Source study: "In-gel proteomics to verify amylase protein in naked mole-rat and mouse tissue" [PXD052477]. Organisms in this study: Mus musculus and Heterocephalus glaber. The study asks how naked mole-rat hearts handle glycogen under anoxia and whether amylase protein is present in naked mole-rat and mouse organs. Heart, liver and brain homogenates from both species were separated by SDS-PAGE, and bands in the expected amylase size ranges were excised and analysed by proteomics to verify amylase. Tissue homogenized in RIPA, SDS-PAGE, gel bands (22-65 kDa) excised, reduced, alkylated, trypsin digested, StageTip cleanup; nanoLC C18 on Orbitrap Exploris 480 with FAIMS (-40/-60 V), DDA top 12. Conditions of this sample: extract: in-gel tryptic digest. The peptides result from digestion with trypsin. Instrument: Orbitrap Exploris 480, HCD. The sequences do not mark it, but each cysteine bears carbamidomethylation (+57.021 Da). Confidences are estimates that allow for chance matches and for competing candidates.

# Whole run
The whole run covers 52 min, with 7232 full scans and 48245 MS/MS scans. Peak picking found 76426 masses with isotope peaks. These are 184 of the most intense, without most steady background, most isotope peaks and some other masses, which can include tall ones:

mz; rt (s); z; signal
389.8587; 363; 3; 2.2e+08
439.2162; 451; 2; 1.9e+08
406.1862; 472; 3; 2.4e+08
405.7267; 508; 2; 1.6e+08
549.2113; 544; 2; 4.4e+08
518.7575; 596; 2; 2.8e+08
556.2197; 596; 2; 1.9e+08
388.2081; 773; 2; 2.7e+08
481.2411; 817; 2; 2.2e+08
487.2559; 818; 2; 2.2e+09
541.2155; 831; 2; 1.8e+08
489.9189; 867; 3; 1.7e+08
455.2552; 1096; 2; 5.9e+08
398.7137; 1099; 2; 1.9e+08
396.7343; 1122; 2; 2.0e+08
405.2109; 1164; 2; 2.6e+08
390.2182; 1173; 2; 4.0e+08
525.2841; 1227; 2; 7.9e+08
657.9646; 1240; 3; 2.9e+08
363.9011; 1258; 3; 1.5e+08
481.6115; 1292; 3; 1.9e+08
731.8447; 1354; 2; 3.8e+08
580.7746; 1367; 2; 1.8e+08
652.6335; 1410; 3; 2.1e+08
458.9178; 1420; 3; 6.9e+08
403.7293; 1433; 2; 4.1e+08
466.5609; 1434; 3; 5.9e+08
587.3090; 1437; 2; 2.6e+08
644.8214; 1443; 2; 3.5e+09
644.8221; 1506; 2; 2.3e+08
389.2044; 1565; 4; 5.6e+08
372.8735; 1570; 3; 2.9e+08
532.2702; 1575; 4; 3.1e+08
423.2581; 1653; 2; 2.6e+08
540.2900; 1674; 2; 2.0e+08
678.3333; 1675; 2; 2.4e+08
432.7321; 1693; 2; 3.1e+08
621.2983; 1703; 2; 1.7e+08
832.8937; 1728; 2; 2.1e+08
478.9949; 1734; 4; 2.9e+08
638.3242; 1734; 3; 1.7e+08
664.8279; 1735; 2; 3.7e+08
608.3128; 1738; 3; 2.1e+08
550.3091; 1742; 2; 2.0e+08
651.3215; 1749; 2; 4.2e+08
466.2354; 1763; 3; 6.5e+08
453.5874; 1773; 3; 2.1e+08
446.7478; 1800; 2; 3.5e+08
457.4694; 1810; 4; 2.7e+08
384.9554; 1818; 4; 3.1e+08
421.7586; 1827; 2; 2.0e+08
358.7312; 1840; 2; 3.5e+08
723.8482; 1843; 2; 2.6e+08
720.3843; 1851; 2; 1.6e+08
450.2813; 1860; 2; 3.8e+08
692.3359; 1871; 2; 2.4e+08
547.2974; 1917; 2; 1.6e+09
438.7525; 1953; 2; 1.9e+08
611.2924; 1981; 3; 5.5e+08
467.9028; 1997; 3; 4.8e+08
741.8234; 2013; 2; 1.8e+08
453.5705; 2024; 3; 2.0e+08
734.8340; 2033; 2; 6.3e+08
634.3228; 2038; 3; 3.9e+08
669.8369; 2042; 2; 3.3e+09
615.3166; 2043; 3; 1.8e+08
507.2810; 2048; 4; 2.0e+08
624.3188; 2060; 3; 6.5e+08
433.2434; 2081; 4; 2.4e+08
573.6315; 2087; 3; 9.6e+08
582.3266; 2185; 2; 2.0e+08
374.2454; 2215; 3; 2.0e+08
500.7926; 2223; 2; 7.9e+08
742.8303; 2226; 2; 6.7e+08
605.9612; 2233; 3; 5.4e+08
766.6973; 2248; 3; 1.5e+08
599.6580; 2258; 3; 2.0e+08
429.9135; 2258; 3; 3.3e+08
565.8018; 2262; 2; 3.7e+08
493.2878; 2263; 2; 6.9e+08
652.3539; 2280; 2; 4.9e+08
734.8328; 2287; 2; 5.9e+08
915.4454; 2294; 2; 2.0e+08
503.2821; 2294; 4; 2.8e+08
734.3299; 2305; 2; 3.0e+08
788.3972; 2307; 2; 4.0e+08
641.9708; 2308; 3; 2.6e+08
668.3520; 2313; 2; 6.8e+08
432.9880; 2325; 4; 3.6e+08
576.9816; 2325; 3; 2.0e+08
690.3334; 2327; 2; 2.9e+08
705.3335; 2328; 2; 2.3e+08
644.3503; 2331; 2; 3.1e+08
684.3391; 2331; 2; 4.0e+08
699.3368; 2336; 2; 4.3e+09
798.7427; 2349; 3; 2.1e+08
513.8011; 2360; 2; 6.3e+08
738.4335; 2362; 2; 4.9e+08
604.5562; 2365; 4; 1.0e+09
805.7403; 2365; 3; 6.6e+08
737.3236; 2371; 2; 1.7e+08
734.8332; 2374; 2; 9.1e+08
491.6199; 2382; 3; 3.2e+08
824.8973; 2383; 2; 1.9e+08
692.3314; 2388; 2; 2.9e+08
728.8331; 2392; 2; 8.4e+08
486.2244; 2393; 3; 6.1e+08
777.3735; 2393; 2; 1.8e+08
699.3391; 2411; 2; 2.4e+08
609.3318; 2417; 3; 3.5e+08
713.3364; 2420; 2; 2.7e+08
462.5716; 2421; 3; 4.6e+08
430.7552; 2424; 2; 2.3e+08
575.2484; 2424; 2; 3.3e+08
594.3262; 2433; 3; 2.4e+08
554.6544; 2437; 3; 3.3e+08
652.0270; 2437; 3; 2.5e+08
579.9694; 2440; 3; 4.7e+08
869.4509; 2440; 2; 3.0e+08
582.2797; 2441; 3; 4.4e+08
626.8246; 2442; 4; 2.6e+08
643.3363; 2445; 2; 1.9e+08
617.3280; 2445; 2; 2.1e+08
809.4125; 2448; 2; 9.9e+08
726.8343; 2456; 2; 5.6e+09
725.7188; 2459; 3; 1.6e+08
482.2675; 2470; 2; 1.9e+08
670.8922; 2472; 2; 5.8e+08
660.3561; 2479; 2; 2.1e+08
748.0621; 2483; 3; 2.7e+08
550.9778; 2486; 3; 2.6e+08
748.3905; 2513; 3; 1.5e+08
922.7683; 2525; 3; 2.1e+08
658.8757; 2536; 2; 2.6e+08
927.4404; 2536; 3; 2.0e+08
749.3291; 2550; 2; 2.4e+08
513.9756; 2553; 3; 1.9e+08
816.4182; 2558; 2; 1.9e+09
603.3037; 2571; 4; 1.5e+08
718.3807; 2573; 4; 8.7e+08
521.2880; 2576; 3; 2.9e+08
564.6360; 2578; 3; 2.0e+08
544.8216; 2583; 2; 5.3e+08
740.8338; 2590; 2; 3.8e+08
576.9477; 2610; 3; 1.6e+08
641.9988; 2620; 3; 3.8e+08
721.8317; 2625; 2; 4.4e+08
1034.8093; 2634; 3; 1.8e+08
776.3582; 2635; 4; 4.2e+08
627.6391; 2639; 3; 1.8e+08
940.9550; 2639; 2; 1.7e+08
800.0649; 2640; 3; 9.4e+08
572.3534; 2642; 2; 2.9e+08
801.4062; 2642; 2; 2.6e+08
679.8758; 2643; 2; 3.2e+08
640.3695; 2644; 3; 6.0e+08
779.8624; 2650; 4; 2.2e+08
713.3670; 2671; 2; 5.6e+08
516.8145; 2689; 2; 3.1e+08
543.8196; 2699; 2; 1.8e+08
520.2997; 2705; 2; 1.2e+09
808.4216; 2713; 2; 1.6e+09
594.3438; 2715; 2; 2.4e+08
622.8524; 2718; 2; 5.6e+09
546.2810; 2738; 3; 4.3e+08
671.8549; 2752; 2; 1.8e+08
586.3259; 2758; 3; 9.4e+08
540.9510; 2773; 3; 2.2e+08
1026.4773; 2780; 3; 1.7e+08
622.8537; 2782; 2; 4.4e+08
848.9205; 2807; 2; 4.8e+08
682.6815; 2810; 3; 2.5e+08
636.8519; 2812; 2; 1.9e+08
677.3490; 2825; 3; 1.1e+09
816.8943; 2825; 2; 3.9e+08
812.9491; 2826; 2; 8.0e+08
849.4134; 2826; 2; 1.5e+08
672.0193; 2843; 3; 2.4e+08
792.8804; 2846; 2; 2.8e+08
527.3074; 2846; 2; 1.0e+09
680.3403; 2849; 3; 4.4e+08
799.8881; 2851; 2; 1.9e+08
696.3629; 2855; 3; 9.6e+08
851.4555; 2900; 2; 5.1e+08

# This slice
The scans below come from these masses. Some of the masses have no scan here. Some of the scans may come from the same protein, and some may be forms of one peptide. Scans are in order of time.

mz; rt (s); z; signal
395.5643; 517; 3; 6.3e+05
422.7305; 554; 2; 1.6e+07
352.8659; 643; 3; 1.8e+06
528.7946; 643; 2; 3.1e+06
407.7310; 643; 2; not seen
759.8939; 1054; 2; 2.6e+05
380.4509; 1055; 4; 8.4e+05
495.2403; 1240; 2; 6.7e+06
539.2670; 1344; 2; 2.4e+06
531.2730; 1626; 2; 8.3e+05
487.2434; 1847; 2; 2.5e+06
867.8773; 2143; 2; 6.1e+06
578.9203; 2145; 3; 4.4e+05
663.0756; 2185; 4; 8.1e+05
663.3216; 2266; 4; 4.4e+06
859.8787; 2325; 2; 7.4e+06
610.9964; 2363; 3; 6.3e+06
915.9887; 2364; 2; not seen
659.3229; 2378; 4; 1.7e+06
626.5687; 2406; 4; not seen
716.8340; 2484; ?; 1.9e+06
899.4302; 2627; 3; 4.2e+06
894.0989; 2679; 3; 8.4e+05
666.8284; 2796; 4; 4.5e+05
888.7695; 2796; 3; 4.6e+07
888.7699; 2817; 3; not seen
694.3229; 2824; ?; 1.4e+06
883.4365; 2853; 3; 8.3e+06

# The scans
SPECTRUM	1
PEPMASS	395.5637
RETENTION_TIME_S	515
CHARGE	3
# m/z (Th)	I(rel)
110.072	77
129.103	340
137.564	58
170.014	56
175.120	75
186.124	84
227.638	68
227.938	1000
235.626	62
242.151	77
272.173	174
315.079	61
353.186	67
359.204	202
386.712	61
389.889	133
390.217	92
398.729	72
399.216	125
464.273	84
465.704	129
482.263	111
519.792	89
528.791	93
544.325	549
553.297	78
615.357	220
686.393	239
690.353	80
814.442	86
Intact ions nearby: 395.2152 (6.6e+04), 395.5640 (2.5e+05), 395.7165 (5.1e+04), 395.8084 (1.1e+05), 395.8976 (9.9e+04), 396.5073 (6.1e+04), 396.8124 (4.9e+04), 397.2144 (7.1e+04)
Best hit: KELQAAGKSPR
Probability: 99%
Protein: Glucose-6-phosphate isomerase (Gpi, A0AAX6RH59, Heterocephalus glaber)
What each peak is: 175.120 y(1), 186.124 int(GK), 242.151 int(LQ), 272.173 y(2), 359.204 y(3), 389.889 p-NH3+++, 398.729 y(8)-H2O++, 399.216 y(8)-NH3++, 464.273 y(9)++, 482.263 b(4)-NH3, 519.792 y(10)-H2O++, 528.791 y(10)++, 544.325 y(5), 553.297 b(5)-NH3, 615.357 y(6), 686.393 y(7), 814.442 y(8)

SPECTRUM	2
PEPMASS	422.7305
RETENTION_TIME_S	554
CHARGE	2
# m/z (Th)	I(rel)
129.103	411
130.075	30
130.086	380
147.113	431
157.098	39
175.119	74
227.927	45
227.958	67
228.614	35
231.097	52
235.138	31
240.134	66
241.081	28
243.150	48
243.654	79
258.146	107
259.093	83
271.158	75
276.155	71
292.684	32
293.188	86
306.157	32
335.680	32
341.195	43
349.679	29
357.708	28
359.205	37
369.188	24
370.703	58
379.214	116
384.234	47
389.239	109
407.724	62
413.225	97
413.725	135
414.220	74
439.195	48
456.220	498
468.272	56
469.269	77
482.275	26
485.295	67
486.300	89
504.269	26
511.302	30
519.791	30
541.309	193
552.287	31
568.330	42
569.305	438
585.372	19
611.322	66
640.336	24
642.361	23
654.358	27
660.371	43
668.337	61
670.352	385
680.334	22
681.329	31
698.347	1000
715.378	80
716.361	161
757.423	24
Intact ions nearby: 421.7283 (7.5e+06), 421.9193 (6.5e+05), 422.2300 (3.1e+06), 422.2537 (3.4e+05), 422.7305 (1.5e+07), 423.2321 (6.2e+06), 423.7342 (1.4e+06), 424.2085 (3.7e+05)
Best hit: SPRDLEK
Probability: 99%
Protein: Glucose-6-phosphate isomerase (Gpi, A0AAX6RH59, Heterocephalus glaber)
What each peak is: 129.103 y(1)-H2O, 130.086 y(1)-NH3, 147.113 y(1), 157.098 a(2), 228.614 b(4)++, 258.146 y(2)-H2O, 276.155 y(2), 341.195 b(3), 349.679 b(6)++, 369.188 int(PRD), 370.703 y(6)-NH3++, 379.214 y(6)++, 389.239 y(3), 413.725 p-H2O++, 414.220 p-NH3++, 439.195 b(4)-NH3, 456.220 b(4), 482.275 int(PRDL), 504.269 y(4), 541.309 a(5), 569.305 b(5), 642.361 y(5)-H2O, 660.371 y(5), 670.352 a(6), 680.334 b(6)-H2O, 681.329 b(6)-NH3, 698.347 b(6), 757.423 y(6)

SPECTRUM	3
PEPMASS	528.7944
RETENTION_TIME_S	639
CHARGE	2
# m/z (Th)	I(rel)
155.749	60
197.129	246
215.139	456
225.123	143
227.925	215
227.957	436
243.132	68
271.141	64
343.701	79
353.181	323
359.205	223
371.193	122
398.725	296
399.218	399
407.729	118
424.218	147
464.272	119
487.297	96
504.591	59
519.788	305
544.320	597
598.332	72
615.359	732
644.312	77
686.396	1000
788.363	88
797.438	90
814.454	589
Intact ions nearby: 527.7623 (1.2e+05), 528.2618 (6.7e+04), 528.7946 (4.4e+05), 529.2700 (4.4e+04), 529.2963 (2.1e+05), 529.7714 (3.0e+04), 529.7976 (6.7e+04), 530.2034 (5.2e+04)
Compared with scan 1, the neutral mass is about 128.10 Da lighter. Recurring here: scan 1's y(3), y(5), y(6), y(7), y(8) and y(9)++.
Best hit: ELQAAGKSPR
Probability: 99%
Protein: Glucose-6-phosphate isomerase (Gpi, A0AAX6RH59, Heterocephalus glaber)
What each peak is: 215.139 a(2), 225.123 b(2)-H2O, 243.132 b(2), 271.141 int(QAA), 343.701 y(7)++, 353.181 b(3)-H2O, 359.205 y(3), 371.193 b(3), 398.725 y(8)-H2O++, 399.218 y(8)-NH3++, 407.729 y(8)++, 424.218 b(4)-H2O, 464.272 y(9)++, 487.297 y(4), 519.788 p-H2O++, 544.320 y(5), 598.332 y(6)-NH3, 615.359 y(6), 686.396 y(7), 814.454 y(8)

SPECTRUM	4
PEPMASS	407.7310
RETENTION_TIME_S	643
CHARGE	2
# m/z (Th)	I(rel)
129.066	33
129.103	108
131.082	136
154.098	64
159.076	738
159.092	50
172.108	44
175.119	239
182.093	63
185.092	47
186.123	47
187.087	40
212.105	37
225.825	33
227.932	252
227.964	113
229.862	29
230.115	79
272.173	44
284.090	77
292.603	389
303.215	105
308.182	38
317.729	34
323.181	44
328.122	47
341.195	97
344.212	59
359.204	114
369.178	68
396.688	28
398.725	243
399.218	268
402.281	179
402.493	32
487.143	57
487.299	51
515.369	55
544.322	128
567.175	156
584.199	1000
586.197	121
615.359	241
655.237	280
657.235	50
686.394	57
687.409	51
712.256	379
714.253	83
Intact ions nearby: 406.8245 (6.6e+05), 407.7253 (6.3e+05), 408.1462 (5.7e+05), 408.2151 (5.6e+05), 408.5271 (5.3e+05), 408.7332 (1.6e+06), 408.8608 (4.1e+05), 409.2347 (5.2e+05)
Relative to scan 3, the neutral mass is about 242.13 Da lighter. Recurring here: scan 3's y(3), y(4), y(5), y(6) and y(7).
Best hit: QAAGKSPR
Probability: 99%
Protein: Glucose-6-phosphate isomerase (Gpi, A0AAX6RH59, Heterocephalus glaber)
What each peak is: 172.108 a(2), 175.119 y(1), 182.093 b(2)-H2O, 272.173 y(2), 308.182 y(6)++, 341.195 y(3)-H2O, 359.204 y(3), 398.725 p-H2O++, 399.218 p-NH3++, 487.299 y(4), 544.322 y(5), 615.359 y(6), 686.394 y(7)

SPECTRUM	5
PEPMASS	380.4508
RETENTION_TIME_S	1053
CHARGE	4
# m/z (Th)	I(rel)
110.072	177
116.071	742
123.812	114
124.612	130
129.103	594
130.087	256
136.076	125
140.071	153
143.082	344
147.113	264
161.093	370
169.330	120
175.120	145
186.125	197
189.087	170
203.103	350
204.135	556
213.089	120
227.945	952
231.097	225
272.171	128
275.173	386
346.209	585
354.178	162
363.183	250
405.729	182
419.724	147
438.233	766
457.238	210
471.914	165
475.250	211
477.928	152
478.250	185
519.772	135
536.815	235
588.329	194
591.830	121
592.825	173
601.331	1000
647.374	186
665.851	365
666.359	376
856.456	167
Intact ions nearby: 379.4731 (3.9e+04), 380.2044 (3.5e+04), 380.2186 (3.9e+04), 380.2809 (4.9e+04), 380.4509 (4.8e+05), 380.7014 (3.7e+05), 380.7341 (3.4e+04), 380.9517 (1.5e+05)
Best hit: STEEARKELQ[+0.9840]AAGK
Probability: 99%
Protein: Glucose-6-phosphate isomerase (Gpi, A0AAX6RH59, Heterocephalus glaber)
What each peak is: 129.103 y(1)-H2O, 130.087 y(1)-NH3, 147.113 y(1), 161.093 a(2), 186.125 y(2)-H2O, 189.087 b(2), 204.135 y(2), 275.173 y(3), 346.209 y(4), 475.250 y(5), 477.928 y(13)+++, 536.815 y(10)++, 588.329 y(6), 592.825 y(11)-NH3++, 601.331 y(11)++, 665.851 y(12)++

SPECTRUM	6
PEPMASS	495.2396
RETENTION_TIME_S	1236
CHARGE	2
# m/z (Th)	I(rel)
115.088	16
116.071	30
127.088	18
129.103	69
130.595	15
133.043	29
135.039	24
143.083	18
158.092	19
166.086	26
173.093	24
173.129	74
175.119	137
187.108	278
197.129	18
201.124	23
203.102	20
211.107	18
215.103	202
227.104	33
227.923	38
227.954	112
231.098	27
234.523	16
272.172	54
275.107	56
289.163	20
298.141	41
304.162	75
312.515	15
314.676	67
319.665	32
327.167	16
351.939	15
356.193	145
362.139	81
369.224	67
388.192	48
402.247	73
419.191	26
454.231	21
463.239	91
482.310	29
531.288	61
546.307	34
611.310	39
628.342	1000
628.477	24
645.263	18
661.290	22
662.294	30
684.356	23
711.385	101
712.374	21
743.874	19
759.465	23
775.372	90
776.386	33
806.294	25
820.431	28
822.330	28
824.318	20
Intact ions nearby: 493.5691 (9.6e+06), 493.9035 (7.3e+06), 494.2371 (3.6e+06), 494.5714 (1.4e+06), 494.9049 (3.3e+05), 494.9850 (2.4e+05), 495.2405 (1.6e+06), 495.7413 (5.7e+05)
Best hit: DVM[+15.9949]PEINR
Probability: 99%
Protein: Glucose-6-phosphate isomerase (Gpi, A0AAX6RH59, Heterocephalus glaber)
What each peak is: 158.092 y(1)-NH3, 175.119 y(1), 187.108 a(2), 215.103 b(2), 227.104 int(PE), 289.163 y(2), 298.141 b(3)-CH4SO, 314.676 y(5)++, 356.193 y(6)-CH4SO++, 362.139 b(3), 388.192 y(6)++, 402.247 y(3), 454.231 int(PEIN), 463.239 p-CH4SO++, 531.288 y(4), 611.310 y(5)-NH3, 628.342 y(5), 775.372 y(6)

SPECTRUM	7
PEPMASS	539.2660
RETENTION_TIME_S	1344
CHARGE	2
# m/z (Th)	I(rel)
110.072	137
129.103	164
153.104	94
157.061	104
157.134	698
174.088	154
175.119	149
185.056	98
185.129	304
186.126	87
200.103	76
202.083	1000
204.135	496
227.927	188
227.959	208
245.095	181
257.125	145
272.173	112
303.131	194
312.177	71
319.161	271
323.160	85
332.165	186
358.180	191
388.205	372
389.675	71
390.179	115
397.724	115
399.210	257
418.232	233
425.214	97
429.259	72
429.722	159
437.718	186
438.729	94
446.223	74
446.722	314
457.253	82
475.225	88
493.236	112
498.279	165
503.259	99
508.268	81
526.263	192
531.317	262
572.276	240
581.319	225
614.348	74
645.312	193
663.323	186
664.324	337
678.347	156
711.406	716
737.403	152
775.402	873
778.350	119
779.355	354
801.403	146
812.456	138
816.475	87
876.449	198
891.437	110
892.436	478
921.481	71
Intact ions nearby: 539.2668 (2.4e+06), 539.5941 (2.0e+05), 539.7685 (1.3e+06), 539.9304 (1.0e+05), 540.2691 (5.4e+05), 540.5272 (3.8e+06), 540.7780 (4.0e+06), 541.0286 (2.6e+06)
Best hit: SNTPM[+15.9949]LVDGK
Probability: 99%
Protein: Glucose-6-phosphate isomerase (Gpi, A0AAX6RH59, Heterocephalus glaber)
What each peak is: 129.103 y(1)-H2O, 174.088 a(2), 185.056 b(2)-NH3, 186.126 y(2)-H2O, 202.083 b(2), 204.135 y(2), 303.131 b(3), 319.161 y(3), 358.180 int(PM[+15.9949]L), 388.205 y(7)++, 418.232 y(4), 429.722 y(8)-H2O++, 438.729 y(8)++, 475.225 int(M[+15.9949]LVD), 531.317 y(5), 572.276 int(PM[+15.9949]LVD), 614.348 y(6)-CH4SO, 678.347 y(6), 711.406 y(7)-CH4SO, 775.402 y(7), 812.456 y(8)-CH4SO, 876.449 y(8)

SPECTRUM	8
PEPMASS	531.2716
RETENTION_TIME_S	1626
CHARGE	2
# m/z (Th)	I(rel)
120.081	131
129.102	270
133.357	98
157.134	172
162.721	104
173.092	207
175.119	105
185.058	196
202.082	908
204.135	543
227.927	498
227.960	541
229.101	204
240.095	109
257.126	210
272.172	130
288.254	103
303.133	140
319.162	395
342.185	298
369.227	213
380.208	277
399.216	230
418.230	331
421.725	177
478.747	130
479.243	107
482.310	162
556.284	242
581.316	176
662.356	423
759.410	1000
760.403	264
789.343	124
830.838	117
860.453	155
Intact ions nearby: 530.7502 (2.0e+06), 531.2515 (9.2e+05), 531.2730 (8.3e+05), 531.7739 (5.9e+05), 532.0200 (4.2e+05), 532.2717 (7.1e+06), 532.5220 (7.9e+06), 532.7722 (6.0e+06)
Relative to scan 7, this peptide measures about 15.99 Da lighter. Shared peaks include scan 7's b(2), b(3), y(2), y(3) and y(4). Moved by the same mass, divided by the ion's charge: scan 7's y(6) to 662.356, y(7) to 759.410, y(7)++ to 380.208, y(8) to 860.453.
Best hit: SNTPMLVDGK
Probability: 99%
Protein: Glucose-6-phosphate isomerase (Gpi, A0AAX6RH59, Heterocephalus glaber)
What each peak is: 129.102 y(1)-H2O, 185.058 b(2)-NH3, 202.082 b(2), 204.135 y(2), 229.101 int(PM), 303.133 b(3), 319.162 y(3), 342.185 int(PML), 380.208 y(7)++, 418.230 y(4), 421.725 y(8)-H2O++, 478.747 y(9)-H2O++, 479.243 y(9)-NH3++, 556.284 int(PMLVD), 662.356 y(6), 759.410 y(7), 860.453 y(8)

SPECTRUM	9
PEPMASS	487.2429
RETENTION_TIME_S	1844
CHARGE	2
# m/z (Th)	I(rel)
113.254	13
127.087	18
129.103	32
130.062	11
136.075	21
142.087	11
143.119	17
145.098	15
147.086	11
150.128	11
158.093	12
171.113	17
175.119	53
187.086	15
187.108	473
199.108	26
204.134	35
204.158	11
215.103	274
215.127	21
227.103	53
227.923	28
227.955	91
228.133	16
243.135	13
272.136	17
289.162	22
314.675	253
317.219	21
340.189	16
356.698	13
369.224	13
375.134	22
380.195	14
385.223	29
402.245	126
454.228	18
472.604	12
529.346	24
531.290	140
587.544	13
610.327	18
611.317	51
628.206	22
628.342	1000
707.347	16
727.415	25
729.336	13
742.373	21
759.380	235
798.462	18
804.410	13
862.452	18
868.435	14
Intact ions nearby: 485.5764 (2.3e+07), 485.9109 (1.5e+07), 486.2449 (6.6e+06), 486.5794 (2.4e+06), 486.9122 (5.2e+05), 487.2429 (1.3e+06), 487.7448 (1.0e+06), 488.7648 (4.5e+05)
Compared with scan 6, the neutral mass is about 15.99 Da lighter. Recurring here: that scan's b(2), y(1), y(2), y(3), y(4), y(5) and y(5)++. Shifted by that mass, divided by the ion's charge: that scan's y(6) to 759.380, y(6)++ to 380.195.
Best hit: DVMPEINR
Probability: 99%
Protein: Glucose-6-phosphate isomerase (Gpi, A0AAX6RH59, Heterocephalus glaber)
What each peak is: 158.093 y(1)-NH3, 175.119 y(1), 187.108 a(2), 199.108 int(PE-CO), 215.103 b(2), 227.103 int(PE), 228.133 int(IN), 243.135 int(EI), 272.136 y(2)-NH3, 289.162 y(2), 314.675 y(5)++, 340.189 int(PEI), 380.195 y(6)++, 385.223 y(3)-NH3, 402.245 y(3), 454.228 int(PEIN), 531.290 y(4), 610.327 y(5)-H2O, 611.317 y(5)-NH3, 628.342 y(5), 759.380 y(6)

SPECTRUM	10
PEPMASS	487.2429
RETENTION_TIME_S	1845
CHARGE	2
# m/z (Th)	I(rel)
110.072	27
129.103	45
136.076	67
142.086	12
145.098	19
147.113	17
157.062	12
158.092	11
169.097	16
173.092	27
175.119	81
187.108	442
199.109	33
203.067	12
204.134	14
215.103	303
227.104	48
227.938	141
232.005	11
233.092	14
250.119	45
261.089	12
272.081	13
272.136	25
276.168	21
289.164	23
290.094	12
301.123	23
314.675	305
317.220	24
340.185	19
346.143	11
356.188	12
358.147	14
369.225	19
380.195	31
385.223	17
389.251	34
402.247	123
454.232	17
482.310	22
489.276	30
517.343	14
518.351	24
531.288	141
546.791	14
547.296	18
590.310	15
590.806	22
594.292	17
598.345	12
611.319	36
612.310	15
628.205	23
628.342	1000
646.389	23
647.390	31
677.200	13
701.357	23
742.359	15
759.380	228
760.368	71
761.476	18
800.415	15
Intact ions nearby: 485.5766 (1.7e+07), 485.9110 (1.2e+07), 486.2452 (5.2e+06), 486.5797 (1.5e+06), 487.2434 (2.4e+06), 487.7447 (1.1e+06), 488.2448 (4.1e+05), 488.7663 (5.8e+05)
Same precursor as scan 9 and at about the same time. Shared peaks include scan 9's y(1), y(2), y(3), y(4), y(5), y(5)++, y(6) and y(6)++.
Best hit: DVMPEINR
Probability: 99%
Protein: Glucose-6-phosphate isomerase (Gpi, A0AAX6RH59, Heterocephalus glaber)
What each peak is: 158.092 y(1)-NH3, 175.119 y(1), 187.108 a(2), 199.109 int(PE-CO), 215.103 b(2), 227.104 int(PE), 272.136 y(2)-NH3, 289.164 y(2), 314.675 y(5)++, 340.185 int(PEI), 346.143 b(3), 380.195 y(6)++, 385.223 y(3)-NH3, 402.247 y(3), 454.232 int(PEIN), 531.288 y(4), 611.319 y(5)-NH3, 628.342 y(5), 742.359 y(6)-NH3, 759.380 y(6)

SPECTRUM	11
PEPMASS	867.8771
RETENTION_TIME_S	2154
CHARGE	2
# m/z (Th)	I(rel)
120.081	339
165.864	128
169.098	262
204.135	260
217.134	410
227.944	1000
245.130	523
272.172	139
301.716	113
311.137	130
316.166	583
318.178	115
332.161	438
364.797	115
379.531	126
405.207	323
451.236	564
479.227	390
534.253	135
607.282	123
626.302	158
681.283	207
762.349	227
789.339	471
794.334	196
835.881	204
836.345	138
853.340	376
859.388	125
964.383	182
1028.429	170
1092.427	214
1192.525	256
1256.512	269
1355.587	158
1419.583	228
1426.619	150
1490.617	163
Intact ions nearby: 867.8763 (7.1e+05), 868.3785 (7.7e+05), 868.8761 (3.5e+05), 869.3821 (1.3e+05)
Best hit: FPAYFQQGDM[+15.9949]ESNGK
Probability: 99%
Protein: Glucose-6-phosphate isomerase (Gpi, A0AAX6RH59, Heterocephalus glaber)
What each peak is: 120.081 imm F, 169.098 int(PA), 204.135 y(2), 217.134 a(2), 245.130 b(2), 311.137 int(YF), 316.166 b(3), 318.178 y(3), 332.161 int(PAY), 405.207 y(4), 451.236 a(4), 479.227 b(4), 534.253 y(5), 626.302 b(5), 681.283 y(6), 789.339 y(8)-CH4SO, 794.334 y(14)++, 835.881 p-CH4SO++, 853.340 y(8), 964.383 y(9)-NH3, 1092.427 y(10)-NH3, 1192.525 y(11)-CH4SO, 1256.512 y(11), 1355.587 y(12)-CH4SO, 1419.583 y(12), 1426.619 y(13)-CH4SO, 1490.617 y(13)

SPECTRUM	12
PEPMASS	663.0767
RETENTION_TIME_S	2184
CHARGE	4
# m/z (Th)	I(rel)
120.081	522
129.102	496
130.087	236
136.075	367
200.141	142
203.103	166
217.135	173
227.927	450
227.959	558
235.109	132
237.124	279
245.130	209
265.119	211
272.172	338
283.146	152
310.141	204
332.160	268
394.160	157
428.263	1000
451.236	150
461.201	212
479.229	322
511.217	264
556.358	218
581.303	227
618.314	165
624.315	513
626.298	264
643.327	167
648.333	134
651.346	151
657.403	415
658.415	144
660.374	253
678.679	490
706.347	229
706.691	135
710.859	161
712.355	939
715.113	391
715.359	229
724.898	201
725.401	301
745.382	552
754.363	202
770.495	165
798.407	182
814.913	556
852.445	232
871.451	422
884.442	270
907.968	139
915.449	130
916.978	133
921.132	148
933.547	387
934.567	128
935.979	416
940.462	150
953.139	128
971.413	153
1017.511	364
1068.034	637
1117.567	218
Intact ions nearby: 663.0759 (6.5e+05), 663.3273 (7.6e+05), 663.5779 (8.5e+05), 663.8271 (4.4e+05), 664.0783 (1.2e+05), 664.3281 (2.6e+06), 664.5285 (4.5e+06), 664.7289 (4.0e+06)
Compared with scan 11, this peptide measures about 914.54 Da heavier. Recurring here: that scan's b(2), b(4) and b(5).
Best hit: FPAYFQQGDM[+15.9949]ESNGKYITKPGVR
Probability: 99%
Protein: Glucose-6-phosphate isomerase (Gpi, A0AAX6RH59, Heterocephalus glaber)
What each peak is: 120.081 imm F, 136.075 imm Y, 217.135 a(2), 245.130 b(2), 332.160 int(PAY), 428.263 y(4), 451.236 a(4), 479.229 b(4), 556.358 y(5), 626.298 b(5), 657.403 y(6), 660.374 y(12)++, 724.898 y(13)++, 725.401 y(13)++ isotope, 754.363 b(6), 770.495 y(7), 798.407 y(14)++, 852.445 y(16)-CH4SO++, 884.442 y(16)++, 933.547 y(8)

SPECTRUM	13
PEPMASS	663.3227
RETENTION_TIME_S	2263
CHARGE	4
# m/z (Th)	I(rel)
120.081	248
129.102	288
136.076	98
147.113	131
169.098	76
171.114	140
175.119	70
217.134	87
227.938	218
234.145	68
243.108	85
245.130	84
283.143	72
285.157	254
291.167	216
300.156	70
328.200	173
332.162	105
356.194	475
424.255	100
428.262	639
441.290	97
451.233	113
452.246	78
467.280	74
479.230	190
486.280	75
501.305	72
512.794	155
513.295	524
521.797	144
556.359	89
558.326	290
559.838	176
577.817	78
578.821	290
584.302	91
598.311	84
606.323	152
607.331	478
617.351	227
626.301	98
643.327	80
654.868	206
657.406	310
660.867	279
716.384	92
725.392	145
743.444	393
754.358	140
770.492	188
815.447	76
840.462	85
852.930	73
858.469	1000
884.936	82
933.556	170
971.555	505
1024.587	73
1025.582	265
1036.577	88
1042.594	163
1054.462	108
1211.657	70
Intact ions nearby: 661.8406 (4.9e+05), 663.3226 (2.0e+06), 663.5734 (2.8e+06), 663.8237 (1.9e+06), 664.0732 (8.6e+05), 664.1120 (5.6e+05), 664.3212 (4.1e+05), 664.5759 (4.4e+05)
Against scan 12, this peptide measures about 0.98 Da heavier. Shared peaks include that scan's b(4), b(5), b(6), y(4), y(5), y(6), y(7) and y(8). Shifted by that mass, divided by the ion's charge: scan 12's y(12)++ to 660.867, y(13)++ to 725.392, y(16)++ to 884.936.
Best hit: FPAYFQQGDM[+15.9949]ESN[+0.9840]GKYITKPGVR
Probability: 99%
Protein: Glucose-6-phosphate isomerase (Gpi, A0AAX6RH59, Heterocephalus glaber)
What each peak is: 120.081 imm F, 136.076 imm Y, 175.119 y(1), 217.134 a(2), 245.130 b(2), 332.162 int(PAY), 428.262 y(4), 451.233 a(4), 467.280 y(8)++, 479.230 b(4), 556.359 y(5), 559.838 y(10)++, 617.351 y(11)++, 626.301 b(5), 657.406 y(6), 660.867 y(12)++, 716.384 y(13)-H2O++, 725.392 y(13)++, 754.358 b(6), 770.492 y(7), 852.930 y(16)-CH4SO++, 884.936 y(16)++, 933.556 y(8), 1054.462 b(9)

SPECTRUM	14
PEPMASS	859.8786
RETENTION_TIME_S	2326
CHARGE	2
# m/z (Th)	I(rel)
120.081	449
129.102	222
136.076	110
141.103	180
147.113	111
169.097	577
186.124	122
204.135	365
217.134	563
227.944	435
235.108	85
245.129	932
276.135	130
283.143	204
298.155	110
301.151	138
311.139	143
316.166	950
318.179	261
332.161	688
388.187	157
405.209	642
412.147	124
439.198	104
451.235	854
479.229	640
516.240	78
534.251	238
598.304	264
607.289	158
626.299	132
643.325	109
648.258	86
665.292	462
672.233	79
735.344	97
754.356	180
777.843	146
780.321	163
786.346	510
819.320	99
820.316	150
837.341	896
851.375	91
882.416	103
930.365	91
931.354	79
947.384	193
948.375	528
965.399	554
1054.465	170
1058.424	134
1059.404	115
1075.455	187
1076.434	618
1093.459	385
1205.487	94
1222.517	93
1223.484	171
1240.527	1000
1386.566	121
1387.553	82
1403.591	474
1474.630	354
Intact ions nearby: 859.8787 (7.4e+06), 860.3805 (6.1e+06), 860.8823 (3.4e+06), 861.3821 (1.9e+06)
Relative to scan 11, this peptide measures about 16.00 Da lighter. Shared peaks include that scan's b(2), b(3), b(4), b(5), y(2), y(3), y(4) and y(5). Moved by the same mass: scan 11's y(6) to 665.292, y(8) to 837.341, y(11) to 1240.527, y(12) to 1403.591, y(13) to 1474.630.
Best hit: FPAYFQQGDMESNGK
Probability: 99%
Protein: Glucose-6-phosphate isomerase (Gpi, A0AAX6RH59, Heterocephalus glaber)
What each peak is: 120.081 imm F, 129.102 y(1)-H2O, 136.076 imm Y, 141.103 int(PA-CO), 147.113 y(1), 169.097 int(PA), 186.124 y(2)-H2O, 204.135 y(2), 217.134 a(2), 235.108 int(AY), 245.129 b(2), 276.135 int(FQ), 283.143 int(YF-CO), 298.155 b(3)-H2O, 301.151 y(3)-NH3, 311.139 int(YF), 316.166 b(3), 318.179 y(3), 332.161 int(PAY), 388.187 y(4)-NH3, 405.209 y(4), 439.198 int(YFQ), 451.235 a(4), 479.229 b(4), 516.240 y(5)-H2O, 534.251 y(5), 598.304 a(5), 607.289 int(PAYFQ), 626.299 b(5), 665.292 y(6), 735.344 int(PAYFQQ), 754.356 b(6), 780.321 y(7), 786.346 y(14)++, 820.316 y(8)-NH3, 837.341 y(8), 882.416 b(7), 947.384 y(9)-H2O, 948.375 y(9)-NH3, 965.399 y(9), 1054.465 b(9), 1075.455 y(10)-H2O, 1076.434 y(10)-NH3, 1093.459 y(10), 1222.517 y(11)-H2O, 1240.527 y(11), 1386.566 y(12)-NH3, 1403.591 y(12), 1474.630 y(13)

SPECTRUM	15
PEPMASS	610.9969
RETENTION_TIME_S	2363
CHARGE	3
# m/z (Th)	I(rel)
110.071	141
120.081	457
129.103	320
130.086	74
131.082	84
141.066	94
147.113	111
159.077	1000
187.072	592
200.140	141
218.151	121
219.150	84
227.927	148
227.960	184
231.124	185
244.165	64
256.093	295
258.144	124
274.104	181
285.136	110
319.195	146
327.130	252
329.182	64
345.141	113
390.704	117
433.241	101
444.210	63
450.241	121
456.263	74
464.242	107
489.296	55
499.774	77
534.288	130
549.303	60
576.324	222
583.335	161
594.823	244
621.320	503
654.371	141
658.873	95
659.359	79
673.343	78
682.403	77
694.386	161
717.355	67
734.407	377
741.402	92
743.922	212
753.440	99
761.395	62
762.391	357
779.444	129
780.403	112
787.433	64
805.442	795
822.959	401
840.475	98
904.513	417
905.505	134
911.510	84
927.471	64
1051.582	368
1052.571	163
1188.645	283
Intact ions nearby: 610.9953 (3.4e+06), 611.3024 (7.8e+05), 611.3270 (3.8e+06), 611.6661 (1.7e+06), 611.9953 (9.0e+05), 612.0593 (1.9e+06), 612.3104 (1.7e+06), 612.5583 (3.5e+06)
Best hit: DASAVAKHFVALSTNTAK
Probability: 99%
Protein: Glucose-6-phosphate isomerase (Gpi, A0AAX6RH59, Heterocephalus glaber)
What each peak is: 110.071 imm H, 120.081 imm F, 129.103 y(1)-H2O, 130.086 y(1)-NH3, 147.113 y(1), 159.077 a(2), 187.072 b(2), 200.140 y(2)-H2O, 218.151 y(2), 256.093 b(3)-H2O, 258.144 int(SAV), 274.104 b(3), 285.136 int(HF), 319.195 y(3), 327.130 b(4)-H2O, 329.182 int(ASAV), 345.141 b(4), 390.704 b(8)++, 433.241 y(4), 444.210 b(5), 464.242 b(9)++, 534.288 y(5), 594.823 y(11)++, 621.320 y(6), 658.873 y(12)++, 694.386 y(13)++, 734.407 y(7), 743.922 y(14)++, 762.391 b(8)-H2O, 779.444 y(15)++, 780.403 b(8), 787.433 y(8)-H2O, 805.442 y(8), 822.959 y(16)++, 904.513 y(9), 927.471 b(9), 1051.582 y(10), 1188.645 y(11)

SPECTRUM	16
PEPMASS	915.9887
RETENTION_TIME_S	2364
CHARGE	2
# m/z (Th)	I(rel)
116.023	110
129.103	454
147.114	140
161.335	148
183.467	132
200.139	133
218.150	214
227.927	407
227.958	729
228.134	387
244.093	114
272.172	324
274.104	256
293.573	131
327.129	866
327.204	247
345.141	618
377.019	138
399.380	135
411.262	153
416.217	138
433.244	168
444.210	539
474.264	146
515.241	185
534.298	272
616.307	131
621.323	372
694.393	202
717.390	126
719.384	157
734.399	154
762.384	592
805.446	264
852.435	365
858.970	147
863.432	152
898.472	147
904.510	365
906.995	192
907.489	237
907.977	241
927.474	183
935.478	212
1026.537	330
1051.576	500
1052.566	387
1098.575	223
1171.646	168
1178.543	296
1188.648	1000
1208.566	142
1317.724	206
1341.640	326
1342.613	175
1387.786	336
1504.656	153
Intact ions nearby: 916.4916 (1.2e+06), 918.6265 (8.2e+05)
Same neutral mass as scan 15, at another charge and at about the same time. The peaks in common include that scan's y(5), y(6), y(7), y(8), y(9), y(10), y(11) and y(13)++.
Best hit: DASAVAKHFVALSTNTAK
Probability: 99%
Protein: Glucose-6-phosphate isomerase (Gpi, A0AAX6RH59, Heterocephalus glaber)
What each peak is: 129.103 y(1)-H2O, 147.114 y(1), 200.139 y(2)-H2O, 218.150 y(2), 274.104 b(3), 327.129 b(4)-H2O, 345.141 b(4), 416.217 y(4)-NH3, 433.244 y(4), 444.210 b(5), 515.241 b(6), 534.298 y(5), 621.323 y(6), 694.393 y(13)++, 717.390 y(7)-NH3, 734.399 y(7), 762.384 b(8)-H2O, 805.446 y(8), 904.510 y(9), 906.995 p-H2O++, 907.489 p-NH3++, 927.474 b(9), 1026.537 b(10), 1051.576 y(10), 1188.648 y(11), 1387.786 y(13)

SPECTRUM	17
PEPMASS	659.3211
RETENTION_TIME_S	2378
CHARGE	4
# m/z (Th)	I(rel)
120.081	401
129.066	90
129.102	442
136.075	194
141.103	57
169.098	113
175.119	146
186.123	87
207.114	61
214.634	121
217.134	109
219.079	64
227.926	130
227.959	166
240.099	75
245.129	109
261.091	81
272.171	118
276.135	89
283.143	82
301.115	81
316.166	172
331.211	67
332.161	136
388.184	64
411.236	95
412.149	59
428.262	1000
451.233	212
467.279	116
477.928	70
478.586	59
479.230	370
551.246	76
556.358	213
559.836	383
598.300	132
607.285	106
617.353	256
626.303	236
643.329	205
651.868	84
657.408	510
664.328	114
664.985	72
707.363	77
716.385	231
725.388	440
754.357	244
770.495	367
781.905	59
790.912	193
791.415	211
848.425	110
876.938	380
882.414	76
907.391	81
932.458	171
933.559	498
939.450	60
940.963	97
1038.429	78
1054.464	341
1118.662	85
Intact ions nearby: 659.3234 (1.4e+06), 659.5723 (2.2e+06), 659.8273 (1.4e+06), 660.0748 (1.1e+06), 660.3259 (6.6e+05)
Against scan 13, this peptide measures about 16.01 Da lighter. Shared peaks include scan 13's y(5), y(6), y(7), y(8), y(8)++, y(10)++, y(11)++ and y(13)++. Shifted by that mass, divided by the ion's charge: that scan's y(16)++ to 876.938.
Best hit: FPAYFQQGDMESN[+0.9840]GKYITKPGVR
Probability: 95%
Protein: Glucose-6-phosphate isomerase (Gpi, A0AAX6RH59, Heterocephalus glaber)
What each peak is: 120.081 imm F, 136.075 imm Y, 141.103 int(PA-CO), 169.098 int(PA), 175.119 y(1), 186.123 y(5)+++, 214.634 y(4)++, 217.134 a(2), 245.129 b(2), 261.091 int(ME), 276.135 int(FQ), 301.115 int(QGD), 316.166 b(3), 331.211 y(3), 332.161 int(PAY), 388.184 int(SN[+0.9840]GK), 411.236 y(4)-NH3, 428.262 y(4), 451.233 a(4), 467.279 y(8)++, 479.230 b(4), 556.358 y(5), 559.836 y(10)++, 598.300 a(5), 607.285 int(PAYFQ), 617.353 y(11)++, 626.303 b(5), 651.868 y(12)-H2O++, 657.408 y(6), 716.385 y(13)-H2O++, 725.388 y(13)++, 754.357 b(6), 770.495 y(7), 781.905 y(14)-H2O++, 790.912 y(14)++, 791.415 y(14)++ isotope, 848.425 y(15)++, 876.938 y(16)++, 882.414 b(7), 932.458 y(17)-NH3++, 933.559 y(8), 939.450 b(8), 940.963 y(17)++, 1054.464 b(9), 1118.662 y(10)

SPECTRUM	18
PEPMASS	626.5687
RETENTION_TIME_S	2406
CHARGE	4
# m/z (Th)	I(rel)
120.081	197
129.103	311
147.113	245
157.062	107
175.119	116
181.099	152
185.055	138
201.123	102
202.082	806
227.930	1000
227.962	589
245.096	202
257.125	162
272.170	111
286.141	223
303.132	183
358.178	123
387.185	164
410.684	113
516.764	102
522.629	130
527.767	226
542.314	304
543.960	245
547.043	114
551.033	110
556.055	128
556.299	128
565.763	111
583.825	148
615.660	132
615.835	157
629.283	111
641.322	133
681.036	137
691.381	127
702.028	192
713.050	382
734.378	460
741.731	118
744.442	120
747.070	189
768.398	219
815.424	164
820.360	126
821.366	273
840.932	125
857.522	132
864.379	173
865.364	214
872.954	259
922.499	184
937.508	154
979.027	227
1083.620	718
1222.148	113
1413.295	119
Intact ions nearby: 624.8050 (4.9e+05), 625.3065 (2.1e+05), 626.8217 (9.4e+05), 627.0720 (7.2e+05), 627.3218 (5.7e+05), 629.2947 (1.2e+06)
Best hit: SNTPM[+15.9949]LVDGKDVM[+15.9949]PEINRVLDK
Probability: 99%
Protein: Glucose-6-phosphate isomerase (Gpi, A0AAX6RH59, Heterocephalus glaber)
What each peak is: 129.103 y(1)-H2O, 147.113 y(1), 185.055 b(2)-NH3, 202.082 b(2), 303.132 b(3), 358.178 int(PM[+15.9949]L), 542.314 y(9)++, 543.960 y(14)+++, 615.835 y(10)++, 702.028 y(18)+++, 734.378 y(19)+++, 744.442 y(6), 815.424 y(14)++, 857.522 y(7), 872.954 y(15)++, 922.499 y(16)++, 979.027 y(17)++, 1083.620 y(9)

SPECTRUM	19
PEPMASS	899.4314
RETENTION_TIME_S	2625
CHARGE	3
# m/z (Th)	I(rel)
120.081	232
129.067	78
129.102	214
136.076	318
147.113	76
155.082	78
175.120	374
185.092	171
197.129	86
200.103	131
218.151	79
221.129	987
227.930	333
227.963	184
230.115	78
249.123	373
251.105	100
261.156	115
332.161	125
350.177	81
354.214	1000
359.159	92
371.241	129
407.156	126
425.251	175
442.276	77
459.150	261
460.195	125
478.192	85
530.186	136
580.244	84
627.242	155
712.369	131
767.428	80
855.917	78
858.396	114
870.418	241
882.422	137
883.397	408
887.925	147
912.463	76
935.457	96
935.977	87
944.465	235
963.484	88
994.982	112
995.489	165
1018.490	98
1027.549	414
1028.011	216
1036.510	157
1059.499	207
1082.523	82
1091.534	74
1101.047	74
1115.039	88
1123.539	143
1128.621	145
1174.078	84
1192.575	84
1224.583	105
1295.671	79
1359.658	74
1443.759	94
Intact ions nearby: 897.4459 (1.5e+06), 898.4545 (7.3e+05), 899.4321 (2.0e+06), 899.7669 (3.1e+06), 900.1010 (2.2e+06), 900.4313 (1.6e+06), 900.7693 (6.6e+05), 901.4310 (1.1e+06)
Best hit: TFTTQETITNAETAKEW[+31.9898]FLM[+15.9949]SAK
Probability: 85%
Protein: Glucose-6-phosphate isomerase (Gpi, A0AAX6RH59, Heterocephalus glaber)
What each peak is: 120.081 imm F, 129.102 y(1)-H2O, 147.113 y(1), 218.151 y(2), 221.129 a(2), 249.123 b(2), 332.161 b(3)-H2O, 350.177 b(3), 359.159 int(TQE), 712.369 y(6), 855.917 y(15)-CH4SO++, 887.925 y(15)++, 912.463 y(16)-CH4SO++, 935.457 y(16)-H2O++, 944.465 y(16)++, 994.982 y(17)++, 995.489 y(8)-CH4SO, 1059.499 y(8), 1091.534 y(19)-CH4SO++, 1115.039 y(19)-NH3++, 1123.539 y(19)++, 1174.078 y(20)++, 1224.583 y(21)++, 1295.671 y(11)-CH4SO, 1359.658 y(11)

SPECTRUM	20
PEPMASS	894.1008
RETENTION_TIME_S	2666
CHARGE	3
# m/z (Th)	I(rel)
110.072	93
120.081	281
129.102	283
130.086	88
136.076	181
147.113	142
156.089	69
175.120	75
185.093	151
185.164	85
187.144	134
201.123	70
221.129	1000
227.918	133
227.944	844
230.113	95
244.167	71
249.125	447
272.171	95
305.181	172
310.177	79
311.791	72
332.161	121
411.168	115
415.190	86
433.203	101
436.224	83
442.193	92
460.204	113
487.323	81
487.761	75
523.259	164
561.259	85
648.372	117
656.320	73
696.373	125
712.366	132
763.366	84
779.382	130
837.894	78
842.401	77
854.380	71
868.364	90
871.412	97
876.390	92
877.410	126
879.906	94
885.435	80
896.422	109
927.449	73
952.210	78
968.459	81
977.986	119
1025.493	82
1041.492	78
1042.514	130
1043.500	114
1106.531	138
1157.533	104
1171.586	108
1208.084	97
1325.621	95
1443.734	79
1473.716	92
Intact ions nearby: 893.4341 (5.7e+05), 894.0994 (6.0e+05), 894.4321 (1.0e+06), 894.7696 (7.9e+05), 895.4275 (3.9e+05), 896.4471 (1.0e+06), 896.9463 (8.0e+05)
Best hit: TFTTQETITNAETAKEW[+31.9898]FLMSAK
Probability: 40%
Protein: Glucose-6-phosphate isomerase (Gpi, A0AAX6RH59, Heterocephalus glaber), if the peptide is right
What each peak is: 120.081 imm F, 129.102 y(1)-H2O, 130.086 y(1)-NH3, 147.113 y(1), 201.123 y(2)-NH3, 221.129 a(2), 230.113 int(TQ), 249.125 b(2), 305.181 y(3), 332.161 b(3)-H2O, 433.203 b(4)-H2O, 436.224 y(4), 460.204 int(TTQE), 561.259 b(5)-H2O, 696.373 y(6), 763.366 y(13)-H2O++, 871.412 y(15)-NH3++, 879.906 y(15)++, 896.422 y(7)-H2O, 927.449 y(16)-H2O++, 977.986 y(17)-H2O++, 1025.493 y(8)-H2O, 1042.514 y(18)-H2O++, 1043.500 y(8), 1106.531 y(19)-H2O++, 1157.533 y(20)-NH3++, 1171.586 y(9), 1208.084 y(21)-NH3++

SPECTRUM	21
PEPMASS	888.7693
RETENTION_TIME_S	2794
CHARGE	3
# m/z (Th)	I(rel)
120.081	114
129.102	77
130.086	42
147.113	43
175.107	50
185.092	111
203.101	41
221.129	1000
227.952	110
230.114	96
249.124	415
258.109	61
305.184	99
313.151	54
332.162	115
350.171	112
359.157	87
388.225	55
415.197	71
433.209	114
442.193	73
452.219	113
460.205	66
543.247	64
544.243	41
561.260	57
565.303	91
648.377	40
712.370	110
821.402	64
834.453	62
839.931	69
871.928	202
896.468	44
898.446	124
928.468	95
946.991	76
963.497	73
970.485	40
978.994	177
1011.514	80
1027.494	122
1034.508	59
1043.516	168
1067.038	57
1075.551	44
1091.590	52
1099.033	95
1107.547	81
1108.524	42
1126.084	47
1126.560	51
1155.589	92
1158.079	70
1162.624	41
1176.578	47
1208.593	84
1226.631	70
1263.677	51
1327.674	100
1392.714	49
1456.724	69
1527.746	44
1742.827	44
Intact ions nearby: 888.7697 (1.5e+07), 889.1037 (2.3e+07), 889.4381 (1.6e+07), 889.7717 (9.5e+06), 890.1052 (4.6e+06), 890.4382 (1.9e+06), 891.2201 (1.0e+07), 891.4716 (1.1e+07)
Against scan 19, the neutral mass is about 31.99 Da lighter. Shared peaks include scan 19's b(2), b(3), y(1) and y(6). Shifted by that mass, divided by the ion's charge: that scan's y(8) to 1027.494, y(11) to 1327.674, y(15)++ to 871.928, y(16)++ to 928.468, y(17)++ to 978.994.
Best hit: TFTTQETITNAETAKEWFLM[+15.9949]SAK
Probability: 99%
Protein: Glucose-6-phosphate isomerase (Gpi, A0AAX6RH59, Heterocephalus glaber)
What each peak is: 120.081 imm F, 129.102 y(1)-H2O, 130.086 y(1)-NH3, 147.113 y(1), 175.107 int(TT-CO), 185.092 int(TT-H2O), 203.101 int(TT), 221.129 a(2), 230.114 int(TQ), 249.124 b(2), 258.109 int(QE), 305.184 y(3), 332.162 b(3)-H2O, 350.171 b(3), 359.157 int(TQE), 433.209 b(4)-H2O, 452.219 y(4), 460.205 int(TTQE), 565.303 y(5), 648.377 y(6)-CH4SO, 712.370 y(6), 821.402 y(14)++, 834.453 y(7)-CH4SO, 839.931 y(15)-CH4SO++, 871.928 y(15)++, 896.468 y(16)-CH4SO++, 898.446 y(7), 928.468 y(16)++, 946.991 y(17)-CH4SO++, 963.497 y(8)-CH4SO, 970.485 y(17)-NH3++, 978.994 y(17)++, 1011.514 y(18)-CH4SO++, 1027.494 y(8), 1034.508 y(18)-H2O++, 1043.516 y(18)++, 1075.551 y(19)-CH4SO++, 1091.590 y(9)-CH4SO, 1099.033 y(19)-NH3++, 1107.547 y(19)++, 1155.589 y(9), 1162.624 y(10)-CH4SO, 1208.593 b(11), 1226.631 y(10), 1263.677 y(11)-CH4SO, 1327.674 y(11), 1392.714 y(12)-CH4SO, 1456.724 y(12), 1527.746 y(13)

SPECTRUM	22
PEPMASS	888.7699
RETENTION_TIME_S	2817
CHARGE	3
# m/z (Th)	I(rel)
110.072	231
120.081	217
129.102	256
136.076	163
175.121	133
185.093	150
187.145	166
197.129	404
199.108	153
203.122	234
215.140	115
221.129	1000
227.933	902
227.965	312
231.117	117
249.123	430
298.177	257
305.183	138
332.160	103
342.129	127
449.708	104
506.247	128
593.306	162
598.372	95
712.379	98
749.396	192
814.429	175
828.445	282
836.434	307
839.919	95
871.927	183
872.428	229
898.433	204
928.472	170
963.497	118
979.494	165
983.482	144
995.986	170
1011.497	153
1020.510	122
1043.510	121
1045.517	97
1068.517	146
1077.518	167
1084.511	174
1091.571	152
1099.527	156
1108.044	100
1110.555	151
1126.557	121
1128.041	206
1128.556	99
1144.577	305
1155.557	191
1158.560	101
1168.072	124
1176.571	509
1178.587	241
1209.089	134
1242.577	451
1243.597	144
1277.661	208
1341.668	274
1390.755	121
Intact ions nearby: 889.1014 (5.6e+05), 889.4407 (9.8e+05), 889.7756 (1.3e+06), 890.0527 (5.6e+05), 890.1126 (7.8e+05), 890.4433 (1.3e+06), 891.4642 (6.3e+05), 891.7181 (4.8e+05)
Same precursor as scan 21 and at about the same time. The peaks in common include scan 21's b(2), y(3), y(6), y(15)++, y(16)++ and y(18)++.
Best hit: TFTTQETITNAETAKEWFLM[+15.9949]SAK
Probability: 90%
Protein: Glucose-6-phosphate isomerase (Gpi, A0AAX6RH59, Heterocephalus glaber)
What each peak is: 120.081 imm F, 129.102 y(1)-H2O, 221.129 a(2), 231.117 b(2)-H2O, 249.123 b(2), 305.183 y(3), 332.160 b(3)-H2O, 712.379 y(6), 871.927 y(15)++, 872.428 y(15)++ isotope, 928.472 y(16)++, 963.497 y(8)-CH4SO, 1043.510 y(18)++

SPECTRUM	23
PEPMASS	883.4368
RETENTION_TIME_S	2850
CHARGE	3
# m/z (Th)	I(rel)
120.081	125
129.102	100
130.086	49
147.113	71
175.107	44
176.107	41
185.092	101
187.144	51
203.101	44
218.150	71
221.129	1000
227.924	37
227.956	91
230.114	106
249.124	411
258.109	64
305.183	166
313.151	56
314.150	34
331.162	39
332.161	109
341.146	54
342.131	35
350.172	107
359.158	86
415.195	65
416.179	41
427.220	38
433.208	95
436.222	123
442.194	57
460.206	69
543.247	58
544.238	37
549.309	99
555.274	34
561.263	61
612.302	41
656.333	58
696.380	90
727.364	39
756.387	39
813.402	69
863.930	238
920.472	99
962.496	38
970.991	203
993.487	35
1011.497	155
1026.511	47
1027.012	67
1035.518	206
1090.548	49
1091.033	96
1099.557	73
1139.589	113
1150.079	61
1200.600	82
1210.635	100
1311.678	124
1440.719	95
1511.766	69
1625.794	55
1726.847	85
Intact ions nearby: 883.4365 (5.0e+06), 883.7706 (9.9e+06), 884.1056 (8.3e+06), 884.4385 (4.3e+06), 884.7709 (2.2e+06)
Compared with scan 21, the neutral mass is about 16.00 Da lighter. Recurring here: that scan's b(2), b(3), y(1) and y(3). Shifted by that mass: that scan's y(4) to 436.222, y(5) to 549.309, y(6) to 696.380, y(8) to 1011.497, y(9) to 1139.589.
Best hit: TFTTQETITNAETAKEWFLMSAK
Probability: 99%
Protein: Glucose-6-phosphate isomerase (Gpi, A0AAX6RH59, Heterocephalus glaber)
What each peak is: 120.081 imm F, 129.102 y(1)-H2O, 130.086 y(1)-NH3, 147.113 y(1), 175.107 int(TT-CO), 185.092 int(TT-H2O), 203.101 int(TT), 218.150 y(2), 221.129 a(2), 230.114 int(TQ), 249.124 b(2), 258.109 int(QE), 305.183 y(3), 313.151 int(TTQ-H2O), 331.162 int(TTQ), 332.161 b(3)-H2O, 341.146 int(TQE-H2O), 350.172 b(3), 359.158 int(TQE), 416.179 int(TNAE), 433.208 b(4)-H2O, 436.222 y(4), 460.206 int(TTQE), 549.309 y(5), 561.263 b(5)-H2O, 656.333 y(11)++, 696.380 y(6), 756.387 y(13)++, 813.402 y(14)++, 863.930 y(15)++, 920.472 y(16)++, 962.496 y(17)-NH3++, 970.991 y(17)++, 993.487 y(8)-H2O, 1011.497 y(8), 1026.511 y(18)-H2O++, 1027.012 y(18)-NH3++, 1035.518 y(18)++, 1090.548 y(19)-H2O++, 1091.033 y(19)-NH3++, 1099.557 y(19)++, 1139.589 y(9), 1150.079 y(20)++, 1200.600 y(21)++, 1210.635 y(10), 1311.678 y(11), 1440.719 y(12), 1511.766 y(13), 1625.794 y(14), 1726.847 y(15)

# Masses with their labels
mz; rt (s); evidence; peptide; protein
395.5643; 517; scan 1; KELQAAGKSPR; Gpi
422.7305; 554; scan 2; SPRDLEK; Gpi
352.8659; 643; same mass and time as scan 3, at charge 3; ELQAAGKSPR; Gpi
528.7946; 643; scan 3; ELQAAGKSPR; Gpi
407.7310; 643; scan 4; QAAGKSPR; Gpi
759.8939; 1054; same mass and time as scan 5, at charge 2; STEEARKELQ[+0.9840]AAGK; Gpi
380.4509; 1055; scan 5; STEEARKELQ[+0.9840]AAGK; Gpi
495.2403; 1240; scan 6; DVM[+15.9949]PEINR; Gpi
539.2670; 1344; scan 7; SNTPM[+15.9949]LVDGK; Gpi
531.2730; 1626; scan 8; SNTPMLVDGK; Gpi
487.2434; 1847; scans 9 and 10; DVMPEINR; Gpi
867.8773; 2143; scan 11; FPAYFQQGDM[+15.9949]ESNGK; Gpi
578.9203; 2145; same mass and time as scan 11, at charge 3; FPAYFQQGDM[+15.9949]ESNGK; Gpi
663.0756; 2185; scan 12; FPAYFQQGDM[+15.9949]ESNGKYITKPGVR; Gpi
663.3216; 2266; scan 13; FPAYFQQGDM[+15.9949]ESN[+0.9840]GKYITKPGVR; Gpi
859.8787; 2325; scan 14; FPAYFQQGDMESNGK; Gpi
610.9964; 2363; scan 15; DASAVAKHFVALSTNTAK; Gpi
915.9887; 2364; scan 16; DASAVAKHFVALSTNTAK; Gpi
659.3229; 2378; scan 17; FPAYFQQGDMESN[+0.9840]GKYITKPGVR; Gpi
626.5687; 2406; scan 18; SNTPM[+15.9949]LVDGKDVM[+15.9949]PEINRVLDK; Gpi
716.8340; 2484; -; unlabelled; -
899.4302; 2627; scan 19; TFTTQETITNAETAKEW[+31.9898]FLM[+15.9949]SAK; Gpi
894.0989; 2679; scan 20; TFTTQETITNAETAKEW[+31.9898]FLMSAK (only a guess); Gpi, if the peptide is right
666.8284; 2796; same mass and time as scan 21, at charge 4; TFTTQETITNAETAKEWFLM[+15.9949]SAK; Gpi
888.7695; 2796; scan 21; TFTTQETITNAETAKEWFLM[+15.9949]SAK; Gpi
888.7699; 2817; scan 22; TFTTQETITNAETAKEWFLM[+15.9949]SAK; Gpi
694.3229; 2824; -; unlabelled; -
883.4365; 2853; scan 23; TFTTQETITNAETAKEWFLMSAK; Gpi

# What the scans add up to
- Scans 1, 2, 3, 4, 5, 6, 7, 8, 9, 10, 11, 12, 13, 14, 15, 16, 17, 18, 19, 21, 22 and 23: 12 peptides of Glucose-6-phosphate isomerase (Gpi, A0AAX6RH59, Heterocephalus glaber). These scans cover residues 107-128, 212-252, 374-396 and 467-487 of its 584 residues. Scan 20 may belong here too.